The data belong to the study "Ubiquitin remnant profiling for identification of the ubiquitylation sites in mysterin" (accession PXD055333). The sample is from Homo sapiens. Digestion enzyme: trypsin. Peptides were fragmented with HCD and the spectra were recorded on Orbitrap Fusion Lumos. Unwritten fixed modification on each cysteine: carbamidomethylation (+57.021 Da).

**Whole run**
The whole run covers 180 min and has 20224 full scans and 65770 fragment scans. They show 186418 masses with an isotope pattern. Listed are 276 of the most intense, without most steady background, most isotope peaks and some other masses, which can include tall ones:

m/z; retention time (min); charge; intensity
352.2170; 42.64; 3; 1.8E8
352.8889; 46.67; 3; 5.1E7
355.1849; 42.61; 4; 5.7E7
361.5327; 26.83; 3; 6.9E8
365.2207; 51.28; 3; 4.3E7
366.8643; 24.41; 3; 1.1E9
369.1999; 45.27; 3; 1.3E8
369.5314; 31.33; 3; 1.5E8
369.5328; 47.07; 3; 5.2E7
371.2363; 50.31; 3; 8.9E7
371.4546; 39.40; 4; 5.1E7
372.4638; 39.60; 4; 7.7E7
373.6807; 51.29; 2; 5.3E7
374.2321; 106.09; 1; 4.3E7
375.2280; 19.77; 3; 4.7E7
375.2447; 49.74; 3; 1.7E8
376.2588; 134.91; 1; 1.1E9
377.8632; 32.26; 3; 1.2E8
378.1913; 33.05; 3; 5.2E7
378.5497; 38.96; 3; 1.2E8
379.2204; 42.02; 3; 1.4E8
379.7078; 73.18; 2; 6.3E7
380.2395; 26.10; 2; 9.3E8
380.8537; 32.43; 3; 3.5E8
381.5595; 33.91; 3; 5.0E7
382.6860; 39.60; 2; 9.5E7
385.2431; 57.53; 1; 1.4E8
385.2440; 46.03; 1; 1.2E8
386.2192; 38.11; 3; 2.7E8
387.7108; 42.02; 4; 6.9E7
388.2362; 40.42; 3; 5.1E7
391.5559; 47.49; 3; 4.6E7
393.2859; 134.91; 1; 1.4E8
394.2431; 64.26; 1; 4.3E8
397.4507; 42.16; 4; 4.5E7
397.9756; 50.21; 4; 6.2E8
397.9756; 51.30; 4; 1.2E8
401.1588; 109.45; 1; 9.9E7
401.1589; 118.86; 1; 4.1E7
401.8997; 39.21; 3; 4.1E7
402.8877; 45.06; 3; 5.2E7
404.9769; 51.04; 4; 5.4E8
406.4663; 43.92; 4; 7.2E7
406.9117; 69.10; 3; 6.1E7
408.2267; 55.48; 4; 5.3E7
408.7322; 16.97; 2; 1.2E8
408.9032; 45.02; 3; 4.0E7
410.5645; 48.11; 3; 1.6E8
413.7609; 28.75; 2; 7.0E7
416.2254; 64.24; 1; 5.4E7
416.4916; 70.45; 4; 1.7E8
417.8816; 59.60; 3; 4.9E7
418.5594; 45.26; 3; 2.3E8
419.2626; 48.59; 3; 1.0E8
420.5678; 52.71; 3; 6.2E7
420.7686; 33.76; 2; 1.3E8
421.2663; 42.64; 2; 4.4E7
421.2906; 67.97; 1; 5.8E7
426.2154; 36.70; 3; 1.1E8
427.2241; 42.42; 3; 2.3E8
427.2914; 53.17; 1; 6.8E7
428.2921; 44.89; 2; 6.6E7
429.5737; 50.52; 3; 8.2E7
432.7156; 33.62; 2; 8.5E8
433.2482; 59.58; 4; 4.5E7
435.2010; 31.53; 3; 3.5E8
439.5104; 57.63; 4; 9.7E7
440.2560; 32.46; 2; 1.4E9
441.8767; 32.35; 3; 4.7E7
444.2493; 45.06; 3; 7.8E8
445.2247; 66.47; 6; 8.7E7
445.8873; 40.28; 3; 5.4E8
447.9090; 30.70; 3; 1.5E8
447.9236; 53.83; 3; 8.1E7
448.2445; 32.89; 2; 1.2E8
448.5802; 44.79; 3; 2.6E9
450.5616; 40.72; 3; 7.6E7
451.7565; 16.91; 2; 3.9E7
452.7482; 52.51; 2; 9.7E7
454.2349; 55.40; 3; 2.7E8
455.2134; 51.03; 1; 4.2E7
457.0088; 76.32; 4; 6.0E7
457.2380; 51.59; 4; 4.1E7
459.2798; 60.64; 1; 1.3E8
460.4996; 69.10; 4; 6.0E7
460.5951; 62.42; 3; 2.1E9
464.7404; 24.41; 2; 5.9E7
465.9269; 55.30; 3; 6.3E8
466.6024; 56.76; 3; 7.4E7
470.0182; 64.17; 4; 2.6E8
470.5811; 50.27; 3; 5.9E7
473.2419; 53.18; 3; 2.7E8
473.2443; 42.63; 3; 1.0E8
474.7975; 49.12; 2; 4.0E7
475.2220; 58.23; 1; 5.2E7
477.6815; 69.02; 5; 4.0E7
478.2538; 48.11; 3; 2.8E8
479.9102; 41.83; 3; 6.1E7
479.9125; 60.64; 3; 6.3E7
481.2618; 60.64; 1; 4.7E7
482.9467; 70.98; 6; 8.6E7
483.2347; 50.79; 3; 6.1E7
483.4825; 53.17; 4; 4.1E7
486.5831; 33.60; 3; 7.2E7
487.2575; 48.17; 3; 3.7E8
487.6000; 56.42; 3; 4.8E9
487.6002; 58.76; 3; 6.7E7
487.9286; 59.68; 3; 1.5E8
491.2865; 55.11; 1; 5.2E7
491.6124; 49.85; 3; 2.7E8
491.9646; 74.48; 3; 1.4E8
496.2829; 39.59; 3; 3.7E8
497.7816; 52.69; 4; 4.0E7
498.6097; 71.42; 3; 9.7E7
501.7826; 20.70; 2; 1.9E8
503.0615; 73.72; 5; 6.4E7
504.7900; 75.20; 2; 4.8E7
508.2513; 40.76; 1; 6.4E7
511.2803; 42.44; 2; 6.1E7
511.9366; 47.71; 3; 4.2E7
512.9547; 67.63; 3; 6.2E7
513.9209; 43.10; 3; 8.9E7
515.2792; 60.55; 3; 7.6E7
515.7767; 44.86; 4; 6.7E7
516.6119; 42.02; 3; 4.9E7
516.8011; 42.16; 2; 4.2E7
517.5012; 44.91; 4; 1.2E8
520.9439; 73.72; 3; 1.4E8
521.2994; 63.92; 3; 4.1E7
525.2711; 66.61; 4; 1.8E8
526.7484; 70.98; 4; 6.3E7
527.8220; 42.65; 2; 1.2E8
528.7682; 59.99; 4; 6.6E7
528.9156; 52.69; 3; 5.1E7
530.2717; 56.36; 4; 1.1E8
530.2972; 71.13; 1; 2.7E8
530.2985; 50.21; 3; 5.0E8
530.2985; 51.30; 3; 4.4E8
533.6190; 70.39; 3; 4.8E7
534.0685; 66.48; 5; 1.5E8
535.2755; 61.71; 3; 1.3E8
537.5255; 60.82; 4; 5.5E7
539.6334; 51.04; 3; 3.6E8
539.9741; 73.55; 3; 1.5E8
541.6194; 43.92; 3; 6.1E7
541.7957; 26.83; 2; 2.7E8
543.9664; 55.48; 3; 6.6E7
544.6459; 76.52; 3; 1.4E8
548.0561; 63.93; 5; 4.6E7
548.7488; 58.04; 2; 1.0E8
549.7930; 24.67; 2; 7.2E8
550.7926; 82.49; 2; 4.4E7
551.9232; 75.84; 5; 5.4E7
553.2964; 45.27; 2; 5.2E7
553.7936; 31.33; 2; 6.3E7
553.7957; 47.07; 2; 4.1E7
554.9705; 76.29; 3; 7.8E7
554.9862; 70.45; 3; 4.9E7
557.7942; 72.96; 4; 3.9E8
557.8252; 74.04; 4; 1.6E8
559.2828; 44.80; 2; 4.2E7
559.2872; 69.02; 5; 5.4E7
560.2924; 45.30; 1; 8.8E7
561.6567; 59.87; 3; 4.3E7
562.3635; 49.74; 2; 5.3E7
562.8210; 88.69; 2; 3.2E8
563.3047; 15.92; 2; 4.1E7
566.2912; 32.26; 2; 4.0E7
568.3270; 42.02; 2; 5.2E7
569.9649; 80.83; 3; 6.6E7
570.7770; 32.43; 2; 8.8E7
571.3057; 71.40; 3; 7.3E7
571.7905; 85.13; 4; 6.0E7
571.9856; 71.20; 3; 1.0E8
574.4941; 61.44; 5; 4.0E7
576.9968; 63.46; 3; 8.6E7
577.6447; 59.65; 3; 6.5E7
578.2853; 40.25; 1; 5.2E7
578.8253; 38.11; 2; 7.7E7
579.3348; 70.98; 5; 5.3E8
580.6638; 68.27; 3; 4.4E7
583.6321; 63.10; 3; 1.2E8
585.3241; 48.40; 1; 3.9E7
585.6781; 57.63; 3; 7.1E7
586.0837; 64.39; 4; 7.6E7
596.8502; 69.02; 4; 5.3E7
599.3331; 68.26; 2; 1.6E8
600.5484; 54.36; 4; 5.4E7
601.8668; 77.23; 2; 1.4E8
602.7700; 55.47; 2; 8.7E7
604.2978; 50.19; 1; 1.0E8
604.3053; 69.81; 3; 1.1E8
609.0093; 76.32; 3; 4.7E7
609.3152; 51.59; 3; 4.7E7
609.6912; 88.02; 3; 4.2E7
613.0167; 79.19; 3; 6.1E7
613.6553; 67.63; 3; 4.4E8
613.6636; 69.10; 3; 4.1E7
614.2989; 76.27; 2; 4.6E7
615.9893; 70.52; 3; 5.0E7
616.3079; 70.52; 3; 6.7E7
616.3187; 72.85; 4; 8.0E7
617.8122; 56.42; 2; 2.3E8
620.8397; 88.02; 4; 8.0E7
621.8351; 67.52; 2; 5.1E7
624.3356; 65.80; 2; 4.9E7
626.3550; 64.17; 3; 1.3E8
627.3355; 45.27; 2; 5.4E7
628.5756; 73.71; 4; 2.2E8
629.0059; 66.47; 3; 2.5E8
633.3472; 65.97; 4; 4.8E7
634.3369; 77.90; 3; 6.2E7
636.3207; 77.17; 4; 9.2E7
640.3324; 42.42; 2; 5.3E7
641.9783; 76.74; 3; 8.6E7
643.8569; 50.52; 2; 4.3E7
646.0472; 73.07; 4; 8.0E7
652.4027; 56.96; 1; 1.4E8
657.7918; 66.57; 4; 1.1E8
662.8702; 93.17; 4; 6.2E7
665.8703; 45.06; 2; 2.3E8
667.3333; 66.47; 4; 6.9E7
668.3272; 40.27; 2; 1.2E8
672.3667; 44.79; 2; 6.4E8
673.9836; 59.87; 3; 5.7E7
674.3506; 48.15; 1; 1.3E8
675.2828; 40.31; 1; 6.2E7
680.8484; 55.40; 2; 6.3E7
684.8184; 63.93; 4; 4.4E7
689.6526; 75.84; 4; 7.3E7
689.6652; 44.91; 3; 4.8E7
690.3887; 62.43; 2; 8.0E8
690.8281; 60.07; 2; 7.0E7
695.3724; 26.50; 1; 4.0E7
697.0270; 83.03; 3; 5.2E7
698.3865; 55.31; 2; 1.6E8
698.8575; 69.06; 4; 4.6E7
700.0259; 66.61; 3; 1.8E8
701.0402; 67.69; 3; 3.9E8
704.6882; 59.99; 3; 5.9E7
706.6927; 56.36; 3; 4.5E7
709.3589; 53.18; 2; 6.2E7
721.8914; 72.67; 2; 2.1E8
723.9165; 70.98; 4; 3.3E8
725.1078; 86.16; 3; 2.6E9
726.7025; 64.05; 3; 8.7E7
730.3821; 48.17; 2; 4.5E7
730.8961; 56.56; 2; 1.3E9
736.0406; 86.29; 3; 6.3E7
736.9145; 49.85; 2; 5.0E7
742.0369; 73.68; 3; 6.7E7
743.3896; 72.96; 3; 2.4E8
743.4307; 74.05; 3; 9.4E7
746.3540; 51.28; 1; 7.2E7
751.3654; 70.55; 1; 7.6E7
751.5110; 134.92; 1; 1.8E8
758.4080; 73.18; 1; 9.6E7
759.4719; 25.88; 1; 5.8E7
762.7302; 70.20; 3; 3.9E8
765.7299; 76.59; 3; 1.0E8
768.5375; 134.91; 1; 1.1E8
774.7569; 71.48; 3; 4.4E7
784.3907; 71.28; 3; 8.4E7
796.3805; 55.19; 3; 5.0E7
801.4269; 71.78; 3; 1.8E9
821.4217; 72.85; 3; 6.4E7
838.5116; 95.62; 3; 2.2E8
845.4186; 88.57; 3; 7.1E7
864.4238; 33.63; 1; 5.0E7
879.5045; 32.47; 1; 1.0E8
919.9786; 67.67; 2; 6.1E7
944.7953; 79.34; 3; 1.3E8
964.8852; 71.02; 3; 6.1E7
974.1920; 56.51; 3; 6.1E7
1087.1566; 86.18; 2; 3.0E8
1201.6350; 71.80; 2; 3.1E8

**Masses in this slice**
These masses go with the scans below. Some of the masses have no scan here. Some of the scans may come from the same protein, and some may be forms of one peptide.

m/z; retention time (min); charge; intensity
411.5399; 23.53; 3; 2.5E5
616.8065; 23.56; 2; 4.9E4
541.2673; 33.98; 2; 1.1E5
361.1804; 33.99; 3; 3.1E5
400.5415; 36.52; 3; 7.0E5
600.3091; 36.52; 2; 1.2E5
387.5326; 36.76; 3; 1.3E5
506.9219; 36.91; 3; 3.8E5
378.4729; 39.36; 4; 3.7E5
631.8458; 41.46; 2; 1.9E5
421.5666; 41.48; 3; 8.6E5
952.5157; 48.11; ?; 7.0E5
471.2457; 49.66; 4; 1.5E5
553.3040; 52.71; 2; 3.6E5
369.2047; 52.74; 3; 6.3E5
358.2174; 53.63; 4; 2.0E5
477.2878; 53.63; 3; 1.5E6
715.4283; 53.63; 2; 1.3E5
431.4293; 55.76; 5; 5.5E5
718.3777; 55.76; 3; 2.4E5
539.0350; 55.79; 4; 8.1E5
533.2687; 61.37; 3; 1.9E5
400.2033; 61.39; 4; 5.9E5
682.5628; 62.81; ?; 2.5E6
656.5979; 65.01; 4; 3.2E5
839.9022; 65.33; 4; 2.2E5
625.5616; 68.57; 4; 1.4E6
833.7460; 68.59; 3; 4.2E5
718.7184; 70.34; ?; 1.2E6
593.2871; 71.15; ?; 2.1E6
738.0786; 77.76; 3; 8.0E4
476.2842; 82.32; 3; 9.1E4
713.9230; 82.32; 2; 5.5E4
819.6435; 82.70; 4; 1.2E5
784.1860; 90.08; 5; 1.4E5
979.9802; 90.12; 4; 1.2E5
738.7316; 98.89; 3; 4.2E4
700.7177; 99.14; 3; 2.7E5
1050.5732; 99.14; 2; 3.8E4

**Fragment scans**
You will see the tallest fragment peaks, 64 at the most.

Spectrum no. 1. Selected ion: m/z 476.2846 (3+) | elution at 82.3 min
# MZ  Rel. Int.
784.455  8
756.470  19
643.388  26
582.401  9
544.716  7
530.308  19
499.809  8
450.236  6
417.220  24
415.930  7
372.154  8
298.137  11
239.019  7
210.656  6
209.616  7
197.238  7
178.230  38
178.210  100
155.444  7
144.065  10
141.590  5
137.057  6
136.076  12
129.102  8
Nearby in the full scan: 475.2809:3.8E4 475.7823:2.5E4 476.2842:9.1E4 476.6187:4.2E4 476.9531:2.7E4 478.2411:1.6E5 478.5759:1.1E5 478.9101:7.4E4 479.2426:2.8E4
Suggested sequence: DTVLK[GG]LLLNGAR (confidence 90%)
Fragment matches: 643.388 -> y6, 417.220 -> y4, 756.470 -> y7, 530.308 -> y5, 298.137 -> b3-H2O, 784.455 -> b6, 499.809 -> y8^2

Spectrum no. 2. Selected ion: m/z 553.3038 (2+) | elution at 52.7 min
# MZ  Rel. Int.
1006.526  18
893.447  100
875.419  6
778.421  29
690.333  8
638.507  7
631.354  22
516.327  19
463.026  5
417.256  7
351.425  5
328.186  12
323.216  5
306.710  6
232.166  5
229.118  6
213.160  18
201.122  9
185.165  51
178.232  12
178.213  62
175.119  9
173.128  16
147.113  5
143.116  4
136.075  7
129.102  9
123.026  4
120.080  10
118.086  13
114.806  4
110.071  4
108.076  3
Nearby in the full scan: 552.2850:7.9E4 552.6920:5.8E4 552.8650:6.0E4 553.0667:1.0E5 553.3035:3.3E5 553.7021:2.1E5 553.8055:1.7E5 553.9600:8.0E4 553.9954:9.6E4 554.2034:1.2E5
Suggested sequence: VLDFDVK[GG]R (confidence 99%)
Fragment matches: 893.447 -> y6, 185.165 -> a2, 778.421 -> y5, 631.354 -> y4, 516.327 -> y3, 213.160 -> b2, 1006.526 -> y7, 328.186 -> b3, 120.080 -> F immonium, 175.119 -> y1, 201.122 -> int. LD-CO, 417.256 -> y2, 229.118 -> int. LD

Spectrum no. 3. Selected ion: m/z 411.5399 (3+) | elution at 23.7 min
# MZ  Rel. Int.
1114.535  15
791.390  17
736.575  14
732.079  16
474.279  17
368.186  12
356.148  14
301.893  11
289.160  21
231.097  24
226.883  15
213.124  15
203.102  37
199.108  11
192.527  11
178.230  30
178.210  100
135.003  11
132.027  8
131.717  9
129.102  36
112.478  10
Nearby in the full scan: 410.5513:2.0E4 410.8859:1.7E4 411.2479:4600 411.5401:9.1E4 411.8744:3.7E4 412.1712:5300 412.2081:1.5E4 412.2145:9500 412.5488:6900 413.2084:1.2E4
Suggested sequence: KSPEEMK[GG]NR (confidence 90%)
Fragment matches: 289.160 -> y2, 791.390 -> y5, 199.108 -> b2-NH3

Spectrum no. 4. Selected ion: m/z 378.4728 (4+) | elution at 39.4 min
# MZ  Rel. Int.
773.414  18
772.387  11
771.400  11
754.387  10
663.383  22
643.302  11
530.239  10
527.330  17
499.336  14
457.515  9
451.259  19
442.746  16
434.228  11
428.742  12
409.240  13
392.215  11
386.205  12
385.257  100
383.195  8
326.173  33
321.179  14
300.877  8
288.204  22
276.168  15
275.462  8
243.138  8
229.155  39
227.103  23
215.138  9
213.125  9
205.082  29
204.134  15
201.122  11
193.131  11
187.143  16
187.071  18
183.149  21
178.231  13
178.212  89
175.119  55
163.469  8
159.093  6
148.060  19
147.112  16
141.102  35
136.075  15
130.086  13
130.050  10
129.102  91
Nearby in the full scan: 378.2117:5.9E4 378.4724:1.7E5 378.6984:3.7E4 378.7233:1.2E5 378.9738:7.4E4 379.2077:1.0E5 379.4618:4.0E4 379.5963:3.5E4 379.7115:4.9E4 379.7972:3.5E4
Suggested sequence: KLDREEIK[GG]PIR (confidence 99%)
Fragment matches: 385.257 -> y3, 175.119 -> y1, 288.204 -> y2, 442.746 -> b7^2, 386.205 -> b6^2, 193.131 -> y3^2, 434.228 -> b7-NH3^2, 771.400 -> b6

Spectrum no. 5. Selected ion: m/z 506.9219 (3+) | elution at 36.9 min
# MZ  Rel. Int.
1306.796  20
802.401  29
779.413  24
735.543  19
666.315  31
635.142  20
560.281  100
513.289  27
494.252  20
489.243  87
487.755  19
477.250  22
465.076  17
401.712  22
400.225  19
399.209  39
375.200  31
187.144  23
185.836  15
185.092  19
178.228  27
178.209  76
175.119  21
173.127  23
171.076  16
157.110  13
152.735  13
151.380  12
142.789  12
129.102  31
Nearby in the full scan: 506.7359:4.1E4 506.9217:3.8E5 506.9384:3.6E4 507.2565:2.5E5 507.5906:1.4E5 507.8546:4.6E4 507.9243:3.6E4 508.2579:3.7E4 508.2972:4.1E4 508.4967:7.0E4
Suggested sequence: ETISTANK[GG]ANAER (confidence 99%)
Fragment matches: 560.281 -> y5, 489.243 -> y4, 375.200 -> y3, 401.712 -> y6^2, 175.119 -> y1, 494.252 -> y8^2, 157.110 -> y1-H2O

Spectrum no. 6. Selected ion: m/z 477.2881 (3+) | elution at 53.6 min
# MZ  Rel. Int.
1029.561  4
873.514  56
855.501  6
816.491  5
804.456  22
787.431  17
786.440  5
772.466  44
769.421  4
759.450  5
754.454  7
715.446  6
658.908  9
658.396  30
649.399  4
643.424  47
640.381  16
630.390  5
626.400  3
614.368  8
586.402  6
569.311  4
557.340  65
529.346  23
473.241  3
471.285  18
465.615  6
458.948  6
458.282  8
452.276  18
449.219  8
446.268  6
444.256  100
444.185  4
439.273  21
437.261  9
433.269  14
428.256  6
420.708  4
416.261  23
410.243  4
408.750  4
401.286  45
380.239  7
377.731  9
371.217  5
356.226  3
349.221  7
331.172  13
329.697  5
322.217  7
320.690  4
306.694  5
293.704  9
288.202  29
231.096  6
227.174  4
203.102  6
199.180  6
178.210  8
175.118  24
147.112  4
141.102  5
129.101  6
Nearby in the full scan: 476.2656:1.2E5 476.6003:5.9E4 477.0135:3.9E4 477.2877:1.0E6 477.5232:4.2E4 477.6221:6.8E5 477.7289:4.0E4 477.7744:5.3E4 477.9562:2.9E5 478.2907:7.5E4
Suggested sequence: RSSLLTEK[GG]LLR (confidence 99%)
Fragment matches: 444.256 -> b4, 557.340 -> b5, 873.514 -> y6, 643.424 -> y4, 401.286 -> y3, 772.466 -> y5, 288.202 -> y2, 175.118 -> y1, 416.261 -> a4, 529.346 -> a5, 471.285 -> parent-H2O^3, 787.431 -> b7, 640.381 -> b6-H2O, 331.172 -> b3, 437.261 -> y6^2, 377.731 -> y5-H2O^2, 754.454 -> y5-H2O, 322.217 -> y4^2, 199.180 -> int. LL-CO, 855.501 -> y6-H2O, 203.102 -> int. TE-CO, 231.096 -> int. TE, 428.256 -> y6-H2O^2, 329.697 -> b6^2, 769.421 -> b7-H2O, 227.174 -> int. LL, 1029.561 -> b8, 320.690 -> b6-H2O^2, 356.226 -> int. K[GG]L, 626.400 -> y4-NH3

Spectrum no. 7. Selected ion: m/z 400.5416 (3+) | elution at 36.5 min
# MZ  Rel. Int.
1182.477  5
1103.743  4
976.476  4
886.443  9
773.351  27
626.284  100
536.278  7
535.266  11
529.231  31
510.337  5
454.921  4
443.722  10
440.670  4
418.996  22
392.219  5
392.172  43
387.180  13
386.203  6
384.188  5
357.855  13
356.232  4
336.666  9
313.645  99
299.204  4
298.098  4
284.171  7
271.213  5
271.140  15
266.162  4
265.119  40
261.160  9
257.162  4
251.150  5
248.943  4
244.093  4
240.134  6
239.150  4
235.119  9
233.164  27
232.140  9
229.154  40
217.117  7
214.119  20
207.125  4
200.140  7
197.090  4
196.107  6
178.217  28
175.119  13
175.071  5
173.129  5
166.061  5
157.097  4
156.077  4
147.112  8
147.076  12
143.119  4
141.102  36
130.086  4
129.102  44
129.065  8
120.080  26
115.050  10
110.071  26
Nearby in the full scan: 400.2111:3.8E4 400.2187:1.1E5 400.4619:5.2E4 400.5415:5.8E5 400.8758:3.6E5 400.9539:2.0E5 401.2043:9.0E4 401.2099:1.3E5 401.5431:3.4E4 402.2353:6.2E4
Suggested sequence: AK[GG]LFPHCGR (confidence 99%)
Fragment matches: 626.284 -> y5, 313.645 -> y5^2, 392.172 -> y3, 265.119 -> y4^2, 529.231 -> y4, 233.164 -> int. LF-CO, 773.351 -> y6, 110.071 -> H immonium, 120.080 -> F immonium, 175.119 -> y1, 387.180 -> y6^2, 443.722 -> y7^2, 886.443 -> y7, 261.160 -> int. LF, 235.119 -> int. PH, 232.140 -> y2, 298.098 -> int. HC, 356.232 -> int. K[GG]L, 207.125 -> int. PH-CO

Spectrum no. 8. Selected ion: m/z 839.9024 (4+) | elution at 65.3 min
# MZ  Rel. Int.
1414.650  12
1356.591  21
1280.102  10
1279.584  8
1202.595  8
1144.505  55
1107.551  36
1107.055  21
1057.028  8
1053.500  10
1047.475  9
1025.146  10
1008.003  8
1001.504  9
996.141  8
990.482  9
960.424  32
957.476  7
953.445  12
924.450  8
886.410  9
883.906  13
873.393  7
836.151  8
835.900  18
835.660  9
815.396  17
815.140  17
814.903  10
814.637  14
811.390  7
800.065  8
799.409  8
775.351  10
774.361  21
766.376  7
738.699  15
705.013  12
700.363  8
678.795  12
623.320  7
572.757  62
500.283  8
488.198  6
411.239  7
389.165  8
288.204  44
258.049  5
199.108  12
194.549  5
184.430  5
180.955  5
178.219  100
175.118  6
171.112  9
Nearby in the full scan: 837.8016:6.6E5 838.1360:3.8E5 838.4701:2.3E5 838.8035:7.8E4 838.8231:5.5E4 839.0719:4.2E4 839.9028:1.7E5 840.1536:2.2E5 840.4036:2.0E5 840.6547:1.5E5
Suggested sequence: TPSSDVLVFDYTKHPAK[GG]PDPSGECNPDLR (confidence 80%); alternatively TPSSDVLVFDYTK[GG]HPAKPDPSGECNPDLR (confidence 10%)
Fragment matches for the first candidate: 572.757 -> y10^2, 1144.505 -> y10, 288.204 -> y2, 1107.551 -> b19^2 iso1, 960.424 -> y8, 1107.055 -> b19^2, 774.361 -> y6, 1356.591 -> y12, 835.900 -> b15-NH3^2, 814.637 -> y28^4, 883.906 -> y15^2, 678.795 -> y12^2, 199.108 -> b2, 1053.500 -> y27^3, 171.112 -> a2, 835.660 -> parent-NH3^4, 886.410 -> y22^3, 389.165 -> int. SSDV, 700.363 -> b7, 799.409 -> b8, 500.283 -> y4, 1279.584 -> y21^2, 175.118 -> y1, 488.198 -> b5

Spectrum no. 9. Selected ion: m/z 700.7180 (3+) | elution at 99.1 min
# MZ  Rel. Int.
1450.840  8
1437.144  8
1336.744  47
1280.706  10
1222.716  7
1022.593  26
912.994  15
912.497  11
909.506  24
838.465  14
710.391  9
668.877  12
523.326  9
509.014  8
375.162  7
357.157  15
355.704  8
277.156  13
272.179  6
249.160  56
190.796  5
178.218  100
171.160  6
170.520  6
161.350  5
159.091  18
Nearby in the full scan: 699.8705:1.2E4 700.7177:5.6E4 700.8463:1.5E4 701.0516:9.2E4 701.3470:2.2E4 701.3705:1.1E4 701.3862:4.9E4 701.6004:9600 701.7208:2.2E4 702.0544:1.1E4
Suggested sequence: LYSTWIGGSILASLDTFKK (confidence 90%)
Fragment matches: 249.160 -> a2, 1336.744 -> y13, 1022.593 -> y9, 909.506 -> y8, 159.091 -> W immonium, 912.994 -> y17^2 iso1, 838.465 -> y7, 277.156 -> b2, 668.877 -> y13^2, 912.497 -> y17^2, 523.326 -> y4, 1222.716 -> y11

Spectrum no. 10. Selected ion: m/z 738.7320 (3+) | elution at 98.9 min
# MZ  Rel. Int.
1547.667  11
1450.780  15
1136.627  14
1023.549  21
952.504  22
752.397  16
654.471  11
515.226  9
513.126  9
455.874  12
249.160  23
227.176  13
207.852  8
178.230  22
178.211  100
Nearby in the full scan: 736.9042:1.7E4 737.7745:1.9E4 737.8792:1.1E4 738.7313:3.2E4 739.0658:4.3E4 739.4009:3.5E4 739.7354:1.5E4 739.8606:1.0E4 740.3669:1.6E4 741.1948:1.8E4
Compared with scan 9, the neutral mass is about 114.04 Da heavier. Shifted by that mass: scan 9's y7 to 952.504, y8 to 1023.549, y9 to 1136.627, y13 to 1450.780.
Suggested sequence: LYSTWIGGSILASLDTFK[GG]K (confidence 85%); alternatively other (confidence 15%)
Fragment matches: 249.160 -> a2, 952.504 -> y7, 1023.549 -> y8, 752.397 -> y5, 1450.780 -> y13, 1136.627 -> y9

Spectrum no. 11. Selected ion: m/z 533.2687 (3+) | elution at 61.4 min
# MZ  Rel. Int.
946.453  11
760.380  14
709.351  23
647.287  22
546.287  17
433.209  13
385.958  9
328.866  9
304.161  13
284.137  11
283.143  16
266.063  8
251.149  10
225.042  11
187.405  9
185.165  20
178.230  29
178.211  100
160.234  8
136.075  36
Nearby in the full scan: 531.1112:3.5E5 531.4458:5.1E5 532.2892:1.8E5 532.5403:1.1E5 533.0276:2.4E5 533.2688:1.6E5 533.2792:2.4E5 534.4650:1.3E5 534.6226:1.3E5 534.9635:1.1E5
Suggested sequence: YFK[GG]VWLYHDGR (confidence 90%)
Fragment matches: 136.075 -> Y immonium, 709.351 -> y10-NH3^2, 647.287 -> y5, 283.143 -> a2, 760.380 -> y6, 946.453 -> y7

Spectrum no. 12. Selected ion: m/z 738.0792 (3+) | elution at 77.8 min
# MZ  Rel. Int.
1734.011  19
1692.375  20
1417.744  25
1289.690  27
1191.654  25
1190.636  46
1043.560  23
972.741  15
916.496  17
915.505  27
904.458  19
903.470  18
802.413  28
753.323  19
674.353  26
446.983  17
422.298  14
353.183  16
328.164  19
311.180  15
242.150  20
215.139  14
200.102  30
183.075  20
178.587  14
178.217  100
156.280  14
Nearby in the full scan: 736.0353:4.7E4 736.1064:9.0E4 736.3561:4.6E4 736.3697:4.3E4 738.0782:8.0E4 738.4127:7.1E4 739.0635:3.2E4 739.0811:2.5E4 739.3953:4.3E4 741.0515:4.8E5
Suggested sequence: AQQLLQLQVFQLQQEK[GG]R (confidence 99%)
Fragment matches: 1190.636 -> y8, 200.102 -> b2, 802.413 -> y5, 915.505 -> y6, 1289.690 -> y9, 674.353 -> y4, 1417.744 -> y10, 1043.560 -> y7, 183.075 -> b2-NH3, 242.150 -> int. QL, 328.164 -> b3

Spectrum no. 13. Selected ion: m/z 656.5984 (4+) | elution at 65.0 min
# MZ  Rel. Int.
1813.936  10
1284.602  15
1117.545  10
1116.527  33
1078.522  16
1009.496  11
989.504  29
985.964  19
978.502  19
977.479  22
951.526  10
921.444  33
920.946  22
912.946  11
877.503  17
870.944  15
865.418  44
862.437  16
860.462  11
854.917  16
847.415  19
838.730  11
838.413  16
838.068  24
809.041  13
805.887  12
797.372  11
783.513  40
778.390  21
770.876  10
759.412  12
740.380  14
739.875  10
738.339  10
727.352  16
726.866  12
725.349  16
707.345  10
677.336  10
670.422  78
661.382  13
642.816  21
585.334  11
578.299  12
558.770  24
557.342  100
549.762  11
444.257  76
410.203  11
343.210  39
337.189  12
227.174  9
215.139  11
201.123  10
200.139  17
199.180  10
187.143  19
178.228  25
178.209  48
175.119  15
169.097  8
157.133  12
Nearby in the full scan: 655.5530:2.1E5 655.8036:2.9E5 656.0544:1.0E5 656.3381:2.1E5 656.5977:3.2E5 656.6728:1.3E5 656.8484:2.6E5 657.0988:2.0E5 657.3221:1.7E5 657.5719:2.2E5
Suggested sequence: GDKADK[GG]ASASAPAPASATEILLTPAR (confidence 45%); alternatively GDK[GG]ADKASASAPAPASATEILLTPAR (confidence 45%)
Fragment matches for the first candidate: 557.342 -> y5, 670.422 -> y6, 444.257 -> y4, 783.513 -> y7, 343.210 -> y3, 1116.527 -> b11, 921.444 -> b19^2 iso1, 558.770 -> b11^2, 977.479 -> b20^2, 920.946 -> b19^2, 642.816 -> b13^2, 187.143 -> int. LT-CO, 847.415 -> b18-H2O^2, 200.139 -> int. KA, 1284.602 -> b13, 175.119 -> y1, 661.382 -> y13-H2O^2, 805.887 -> b17^2, 337.189 -> int. APAP, 726.866 -> b15^2, 860.462 -> y18-NH3^2, 215.139 -> int. LT, 797.372 -> b17-NH3^2, 549.762 -> b11-H2O^2, 199.180 -> int. IL-CO, 227.174 -> int. IL, 169.097 -> int. AP

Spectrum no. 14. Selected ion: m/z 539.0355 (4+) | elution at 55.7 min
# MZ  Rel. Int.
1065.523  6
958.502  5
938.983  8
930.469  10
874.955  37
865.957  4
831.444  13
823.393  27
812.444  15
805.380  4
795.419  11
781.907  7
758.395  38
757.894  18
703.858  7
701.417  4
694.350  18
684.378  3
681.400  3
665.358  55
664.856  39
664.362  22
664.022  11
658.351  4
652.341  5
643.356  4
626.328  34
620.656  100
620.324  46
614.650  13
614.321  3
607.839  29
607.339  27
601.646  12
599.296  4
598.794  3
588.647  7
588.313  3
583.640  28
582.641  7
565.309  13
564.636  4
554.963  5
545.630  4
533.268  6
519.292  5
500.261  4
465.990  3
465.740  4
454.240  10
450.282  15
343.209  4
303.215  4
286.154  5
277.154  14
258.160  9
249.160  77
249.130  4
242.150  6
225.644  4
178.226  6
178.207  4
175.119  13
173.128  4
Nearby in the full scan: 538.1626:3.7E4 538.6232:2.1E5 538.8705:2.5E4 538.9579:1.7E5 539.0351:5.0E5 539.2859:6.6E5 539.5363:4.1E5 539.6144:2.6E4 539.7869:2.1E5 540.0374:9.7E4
Suggested sequence: YLQSVRPLMK[GG]EEDFKR (confidence 99%)
Fragment matches: 249.160 -> a2, 874.955 -> y13^2, 626.328 -> y14^3, 583.640 -> y13^3, 823.393 -> y6, 664.362 -> y15^3 iso1, 694.350 -> y5, 450.282 -> y3, 277.154 -> b2, 831.444 -> y12^2, 565.309 -> y4, 175.119 -> y1, 664.022 -> y15^3, 930.469 -> y14-NH3^2, 938.983 -> y14^2, 703.858 -> y10^2, 781.907 -> y11^2, 1065.523 -> y7, 533.268 -> y7^2, 225.644 -> y3^2, 343.209 -> int. SVR, 865.957 -> y13-H2O^2, 599.296 -> y8^2 iso1, 303.215 -> y2, 805.380 -> y6-H2O, 598.794 -> y8^2

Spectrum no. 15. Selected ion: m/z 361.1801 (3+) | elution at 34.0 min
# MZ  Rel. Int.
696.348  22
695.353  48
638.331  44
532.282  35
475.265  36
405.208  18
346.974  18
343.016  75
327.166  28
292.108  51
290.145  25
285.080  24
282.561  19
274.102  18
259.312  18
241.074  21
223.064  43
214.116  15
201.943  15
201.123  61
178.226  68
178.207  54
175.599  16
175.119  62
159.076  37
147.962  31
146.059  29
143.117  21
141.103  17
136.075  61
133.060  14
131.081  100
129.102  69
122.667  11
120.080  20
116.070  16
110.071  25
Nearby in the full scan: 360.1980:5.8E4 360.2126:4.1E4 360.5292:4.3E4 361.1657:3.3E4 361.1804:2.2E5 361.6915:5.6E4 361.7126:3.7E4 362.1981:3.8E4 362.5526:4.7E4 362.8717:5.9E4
Suggested sequence: SADLYK[GG]DR (confidence 99%)
Fragment matches: 131.081 -> a2, 175.119 -> y1, 136.075 -> Y immonium, 695.353 -> y4, 159.076 -> b2, 532.282 -> y3, 290.145 -> y2, 274.102 -> b3

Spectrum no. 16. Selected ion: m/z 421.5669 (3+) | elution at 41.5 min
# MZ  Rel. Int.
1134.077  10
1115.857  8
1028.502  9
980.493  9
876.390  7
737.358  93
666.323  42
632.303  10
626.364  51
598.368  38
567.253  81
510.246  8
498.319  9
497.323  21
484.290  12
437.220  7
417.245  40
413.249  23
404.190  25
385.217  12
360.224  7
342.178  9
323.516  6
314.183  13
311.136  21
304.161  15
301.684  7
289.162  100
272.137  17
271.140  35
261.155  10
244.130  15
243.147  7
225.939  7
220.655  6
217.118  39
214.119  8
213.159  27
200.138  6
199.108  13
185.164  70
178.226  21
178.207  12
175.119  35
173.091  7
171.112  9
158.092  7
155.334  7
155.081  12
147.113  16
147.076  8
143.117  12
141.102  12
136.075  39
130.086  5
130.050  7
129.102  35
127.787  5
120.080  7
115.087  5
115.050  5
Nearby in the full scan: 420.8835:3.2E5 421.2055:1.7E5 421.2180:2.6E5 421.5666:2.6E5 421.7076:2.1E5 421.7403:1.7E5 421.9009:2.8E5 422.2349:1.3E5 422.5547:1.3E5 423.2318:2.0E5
Suggested sequence: IVAK[GG]AVYDNR (confidence 99%)
Fragment matches: 289.162 -> y2, 737.358 -> y6, 567.253 -> y4, 185.164 -> a2, 666.323 -> y5, 136.075 -> Y immonium, 175.119 -> y1, 213.159 -> b2, 404.190 -> y3, 413.249 -> int. VAK[GG], 272.137 -> y2-NH3, 314.183 -> int. AK[GG], 143.117 -> int. VA-CO, 385.217 -> int. AK[GG]A, 484.290 -> int. VAK[GG]A, 171.112 -> int. VA, 158.092 -> y1-NH3

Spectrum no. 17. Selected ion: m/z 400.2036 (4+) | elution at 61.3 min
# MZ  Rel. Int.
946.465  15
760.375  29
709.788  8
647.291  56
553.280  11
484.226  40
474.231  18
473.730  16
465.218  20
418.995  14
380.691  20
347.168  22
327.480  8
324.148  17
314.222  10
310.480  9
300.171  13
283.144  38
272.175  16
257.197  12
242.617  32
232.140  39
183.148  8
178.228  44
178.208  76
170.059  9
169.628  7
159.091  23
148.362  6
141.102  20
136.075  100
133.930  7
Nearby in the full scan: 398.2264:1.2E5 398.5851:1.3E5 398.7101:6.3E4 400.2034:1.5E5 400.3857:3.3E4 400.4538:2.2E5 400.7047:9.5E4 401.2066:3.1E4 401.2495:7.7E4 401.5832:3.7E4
Same neutral mass as scan 11, in a different charge state and at about the same time. Shared peaks include scan 11's y5, y6 and y7.
Suggested sequence: YFK[GG]VWLYHDGR (confidence 99%)
Fragment matches: 136.075 -> Y immonium, 647.291 -> y5, 484.226 -> y4, 232.140 -> y2, 283.144 -> a2, 242.617 -> y4^2, 760.375 -> y6, 159.091 -> W immonium, 347.168 -> y3, 380.691 -> y6^2, 465.218 -> y7-NH3^2, 474.231 -> y7^2 iso1, 324.148 -> y5^2, 272.175 -> int. WL-CO, 473.730 -> y7^2, 946.465 -> y7, 300.171 -> int. WL, 553.280 -> b3

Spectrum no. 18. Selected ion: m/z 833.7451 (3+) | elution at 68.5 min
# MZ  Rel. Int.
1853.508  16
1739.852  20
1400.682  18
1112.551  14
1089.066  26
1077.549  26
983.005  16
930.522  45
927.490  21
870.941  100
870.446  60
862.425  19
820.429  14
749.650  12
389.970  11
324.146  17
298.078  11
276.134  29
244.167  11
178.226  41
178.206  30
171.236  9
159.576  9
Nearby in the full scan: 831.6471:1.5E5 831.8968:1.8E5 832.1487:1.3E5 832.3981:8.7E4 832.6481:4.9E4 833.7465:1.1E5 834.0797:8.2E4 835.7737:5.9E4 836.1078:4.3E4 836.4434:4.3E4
Suggested sequence: AGFAGDQIPK[GG]YCFPNYVGRPK (confidence 90%)
Fragment matches: 870.941 -> y13^2 iso1, 870.446 -> y13^2, 930.522 -> y8, 276.134 -> b3, 1739.852 -> y13, 1400.682 -> y11, 1112.551 -> y18^2, 244.167 -> y2

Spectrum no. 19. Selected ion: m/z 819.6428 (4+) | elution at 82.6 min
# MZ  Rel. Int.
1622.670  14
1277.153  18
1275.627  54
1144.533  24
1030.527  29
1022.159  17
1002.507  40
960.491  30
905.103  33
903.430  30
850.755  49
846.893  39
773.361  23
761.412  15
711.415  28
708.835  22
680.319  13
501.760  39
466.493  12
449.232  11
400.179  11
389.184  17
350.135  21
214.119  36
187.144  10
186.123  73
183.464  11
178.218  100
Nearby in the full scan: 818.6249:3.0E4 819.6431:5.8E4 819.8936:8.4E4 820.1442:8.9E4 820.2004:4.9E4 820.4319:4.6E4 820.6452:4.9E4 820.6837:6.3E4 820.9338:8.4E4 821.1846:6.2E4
Suggested sequence: NVADYYPEYK[GG]LLFEGAGSNPGDKTLEDR (confidence 90%)
Fragment matches: 186.123 -> a2, 1275.627 -> y22^2, 850.755 -> y22^3, 846.893 -> y16^2, 214.119 -> b2, 905.103 -> y23^3, 903.430 -> y17^2, 1030.527 -> y9, 773.361 -> y15^2, 708.835 -> y14^2, 350.135 -> int. ADY, 761.412 -> y6, 680.319 -> y13^2, 400.179 -> b4

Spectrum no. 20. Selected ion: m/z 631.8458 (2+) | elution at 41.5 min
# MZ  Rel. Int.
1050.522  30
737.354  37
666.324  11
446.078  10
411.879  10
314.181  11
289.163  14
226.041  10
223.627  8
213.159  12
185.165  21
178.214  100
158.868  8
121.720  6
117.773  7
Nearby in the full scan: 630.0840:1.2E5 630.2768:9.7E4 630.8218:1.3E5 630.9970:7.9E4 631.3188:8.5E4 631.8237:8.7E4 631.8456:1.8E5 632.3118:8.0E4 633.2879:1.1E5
The same neutral mass as scan 16, in a different charge state and at about the same time. Shared peaks include scan 16's b2, y2, y5 and y6.
Suggested sequence: IVAK[GG]AVYDNR (confidence 90%)
Fragment matches: 737.354 -> y6, 1050.522 -> y8, 185.165 -> a2, 289.163 -> y2, 213.159 -> b2, 314.181 -> int. AK[GG], 666.324 -> y5

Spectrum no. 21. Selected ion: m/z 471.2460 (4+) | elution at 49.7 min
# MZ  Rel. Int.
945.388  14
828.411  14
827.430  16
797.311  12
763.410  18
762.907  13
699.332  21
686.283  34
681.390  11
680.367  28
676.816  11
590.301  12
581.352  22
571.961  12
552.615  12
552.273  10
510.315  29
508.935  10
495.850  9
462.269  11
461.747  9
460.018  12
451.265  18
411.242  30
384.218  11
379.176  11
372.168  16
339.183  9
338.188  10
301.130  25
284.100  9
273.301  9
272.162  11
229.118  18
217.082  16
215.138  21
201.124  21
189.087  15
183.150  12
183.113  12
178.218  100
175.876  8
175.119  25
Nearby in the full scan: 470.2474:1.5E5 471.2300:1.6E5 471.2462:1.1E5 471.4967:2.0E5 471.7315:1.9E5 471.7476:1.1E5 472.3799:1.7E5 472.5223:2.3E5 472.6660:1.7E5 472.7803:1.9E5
Suggested sequence: LDEGLRK[GG]EDMAVHVR (confidence 99%)
Fragment matches: 411.242 -> y3, 510.315 -> y4, 175.119 -> y1, 581.352 -> y5, 201.124 -> a2, 229.118 -> b2, 763.410 -> y12^2 iso1, 827.430 -> y7, 762.907 -> y12^2, 590.301 -> y14^3, 508.935 -> y12^3

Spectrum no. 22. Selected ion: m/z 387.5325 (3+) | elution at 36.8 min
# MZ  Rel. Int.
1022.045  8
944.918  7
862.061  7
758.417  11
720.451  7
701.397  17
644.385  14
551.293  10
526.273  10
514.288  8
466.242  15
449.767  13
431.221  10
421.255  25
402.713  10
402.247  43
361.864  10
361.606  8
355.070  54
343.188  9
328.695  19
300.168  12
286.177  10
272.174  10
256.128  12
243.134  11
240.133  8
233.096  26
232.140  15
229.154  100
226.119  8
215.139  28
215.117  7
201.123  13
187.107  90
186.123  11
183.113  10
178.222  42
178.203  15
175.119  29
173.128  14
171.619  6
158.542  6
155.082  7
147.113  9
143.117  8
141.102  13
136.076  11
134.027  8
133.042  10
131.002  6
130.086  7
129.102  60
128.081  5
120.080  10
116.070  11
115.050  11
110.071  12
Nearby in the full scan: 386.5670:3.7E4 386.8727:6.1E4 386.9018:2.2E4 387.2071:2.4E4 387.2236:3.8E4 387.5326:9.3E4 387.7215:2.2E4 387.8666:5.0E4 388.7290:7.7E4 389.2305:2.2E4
Suggested sequence: LECGGK[GG]GLGR (confidence 95%)
Fragment matches: 402.247 -> y4, 175.119 -> y1, 215.139 -> a2, 701.397 -> y6, 232.140 -> y2, 644.385 -> y5, 243.134 -> b2, 758.417 -> y7, 133.042 -> C(cam) immonium, 215.117 -> y2-NH3

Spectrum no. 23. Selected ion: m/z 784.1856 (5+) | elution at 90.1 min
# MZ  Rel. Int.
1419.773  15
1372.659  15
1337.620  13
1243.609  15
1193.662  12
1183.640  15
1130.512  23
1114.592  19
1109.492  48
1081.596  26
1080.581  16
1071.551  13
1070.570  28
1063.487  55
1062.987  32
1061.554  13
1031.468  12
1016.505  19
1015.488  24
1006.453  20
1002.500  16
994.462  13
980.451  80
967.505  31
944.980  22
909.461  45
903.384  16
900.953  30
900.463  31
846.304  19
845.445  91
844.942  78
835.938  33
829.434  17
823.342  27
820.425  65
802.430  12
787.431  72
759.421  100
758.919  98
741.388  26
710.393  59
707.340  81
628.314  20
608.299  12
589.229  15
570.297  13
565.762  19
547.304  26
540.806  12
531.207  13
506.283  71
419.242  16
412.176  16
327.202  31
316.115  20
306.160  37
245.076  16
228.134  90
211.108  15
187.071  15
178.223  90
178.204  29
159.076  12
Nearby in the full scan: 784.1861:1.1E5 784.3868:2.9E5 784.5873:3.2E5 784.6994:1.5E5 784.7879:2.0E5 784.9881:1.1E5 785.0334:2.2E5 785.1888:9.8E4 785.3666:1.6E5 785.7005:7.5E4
Suggested sequence: LNVWDLSK[GG]IGEEQSAEDAEDGPPELLFIHGGHTAK (confidence 99%)
Fragment matches: 759.421 -> y14^2 iso1, 758.919 -> y14^2, 845.445 -> y16^2 iso1, 228.134 -> b2, 844.942 -> y16^2, 787.431 -> y15^2, 506.283 -> y14^3, 710.393 -> y13^2, 909.461 -> y17^2, 835.938 -> y16-H2O^2, 900.463 -> y17-H2O^2, 967.505 -> y9, 327.202 -> b3, 900.953 -> y17-NH3^2, 1070.570 -> b8, 741.388 -> b6, 944.980 -> y18^2, 316.115 -> int. GEE, 628.314 -> b5, 1006.453 -> b17-NH3^2, 1002.500 -> y19^2, 1080.581 -> y10, 245.076 -> int. ED, 211.108 -> b2-NH3, 1419.773 -> y13, 1183.640 -> b9, 187.071 -> int. GE, 570.297 -> y6, 1193.662 -> y11, 802.430 -> y8-H2O, 540.806 -> y10^2, 159.076 -> int. SA

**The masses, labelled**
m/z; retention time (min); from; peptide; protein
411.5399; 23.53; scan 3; KSPEEMK[GG]NR; HUWE1
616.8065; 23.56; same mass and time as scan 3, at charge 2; KSPEEMK[GG]NR; HUWE1
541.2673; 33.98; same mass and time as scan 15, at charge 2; SADLYK[GG]DR; SPC25
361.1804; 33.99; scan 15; SADLYK[GG]DR; SPC25
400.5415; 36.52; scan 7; AK[GG]LFPHCGR; ATP6V0D1
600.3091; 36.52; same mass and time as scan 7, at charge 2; AK[GG]LFPHCGR; ATP6V0D1
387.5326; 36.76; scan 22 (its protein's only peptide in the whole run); LECGGK[GG]GLGR; ALDH1A2 (rests on one peptide)
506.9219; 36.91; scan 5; ETISTANK[GG]ANAER; SPC25
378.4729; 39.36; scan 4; KLDREEIK[GG]PIR; CPT1A
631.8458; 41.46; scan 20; IVAK[GG]AVYDNR; HUWE1
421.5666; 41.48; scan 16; IVAK[GG]AVYDNR; HUWE1
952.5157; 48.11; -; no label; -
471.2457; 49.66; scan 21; LDEGLRK[GG]EDMAVHVR; HUWE1
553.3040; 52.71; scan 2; VLDFDVK[GG]R; HUWE1
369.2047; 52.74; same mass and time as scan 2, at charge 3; VLDFDVK[GG]R; HUWE1
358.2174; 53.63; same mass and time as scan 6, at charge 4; RSSLLTEK[GG]LLR; HUWE1
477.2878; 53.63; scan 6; RSSLLTEK[GG]LLR; HUWE1
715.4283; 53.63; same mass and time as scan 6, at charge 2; RSSLLTEK[GG]LLR; HUWE1
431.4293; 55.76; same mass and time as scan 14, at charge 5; YLQSVRPLMK[GG]EEDFKR; CPT1A
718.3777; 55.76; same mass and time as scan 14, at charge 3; YLQSVRPLMK[GG]EEDFKR; CPT1A
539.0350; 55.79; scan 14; YLQSVRPLMK[GG]EEDFKR; CPT1A
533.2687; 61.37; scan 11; YFK[GG]VWLYHDGR; CPT1A
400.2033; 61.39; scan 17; YFK[GG]VWLYHDGR; CPT1A
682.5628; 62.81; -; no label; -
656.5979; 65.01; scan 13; GDKADK[GG]ASASAPAPASATEILLTPAR (site uncertain); ITM2C
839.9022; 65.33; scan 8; TPSSDVLVFDYTKHPAK[GG]PDPSGECNPDLR (site uncertain); RBBP7
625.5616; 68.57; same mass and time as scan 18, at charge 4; AGFAGDQIPK[GG]YCFPNYVGRPK; ACTR1A (or a close relative)
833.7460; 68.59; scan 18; AGFAGDQIPK[GG]YCFPNYVGRPK; ACTR1A (or a close relative)
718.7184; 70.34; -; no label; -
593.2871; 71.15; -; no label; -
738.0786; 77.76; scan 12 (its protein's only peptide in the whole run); AQQLLQLQVFQLQQEK[GG]R; LZTS2 (rests on one peptide)
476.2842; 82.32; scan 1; DTVLK[GG]LLLNGAR; HUWE1
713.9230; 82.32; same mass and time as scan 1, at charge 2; DTVLK[GG]LLLNGAR; HUWE1
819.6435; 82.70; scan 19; NVADYYPEYK[GG]LLFEGAGSNPGDKTLEDR; ATP6V0D1
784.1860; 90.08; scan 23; LNVWDLSK[GG]IGEEQSAEDAEDGPPELLFIHGGHTAK; RBBP7
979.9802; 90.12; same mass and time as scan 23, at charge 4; LNVWDLSK[GG]IGEEQSAEDAEDGPPELLFIHGGHTAK; RBBP7
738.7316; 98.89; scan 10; LYSTWIGGSILASLDTFK[GG]K; ACTR1A (or a close relative)
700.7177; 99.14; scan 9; LYSTWIGGSILASLDTFKK; ACTR1A (or a close relative)
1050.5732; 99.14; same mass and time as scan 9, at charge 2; LYSTWIGGSILASLDTFKK; ACTR1A (or a close relative)

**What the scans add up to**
- Scans 1, 2, 3, 6, 16, 20 and 21: 6 peptides of E3 ubiquitin-protein ligase HUWE1 (HUWE1, Q7Z6Z7). These scans cover residues 3445-3455, 3617-3628, 3991-3998, 4008-4022, 4037-4045 and 4113-4122 of its 4374 residues.
- Scans 4, 11, 14 and 17: 3 peptides of Carnitine O-palmitoyltransferase 1, liver isoform (CPT1A, P50416). These scans cover residues 186-201, 285-295 and 342-352 of its 773 residues.
- Scans 5 and 15: 2 peptides of Kinetochore protein Spc25 (SPC25, Q9HBM1). These scans cover residues 115-127 and 134-141 of its 224 residues.
- Scans 7 and 19: 2 peptides of V-type proton ATPase subunit d 1 (ATP6V0D1, P61421). These scans cover residues 238-246 and 266-293 of its 351 residues.
- Scans 8 and 23: 2 peptides of Histone-binding protein RBBP7 (RBBP7, Q16576). These scans cover residues 143-171 and 341-375 of its 425 residues.
- Scans 9, 10 and 18: 2 peptides of Alpha-centractin (ACTR1A, P61163). These scans cover residues 23-43 and 337-355 of its 376 residues. Each could also come from a close relative.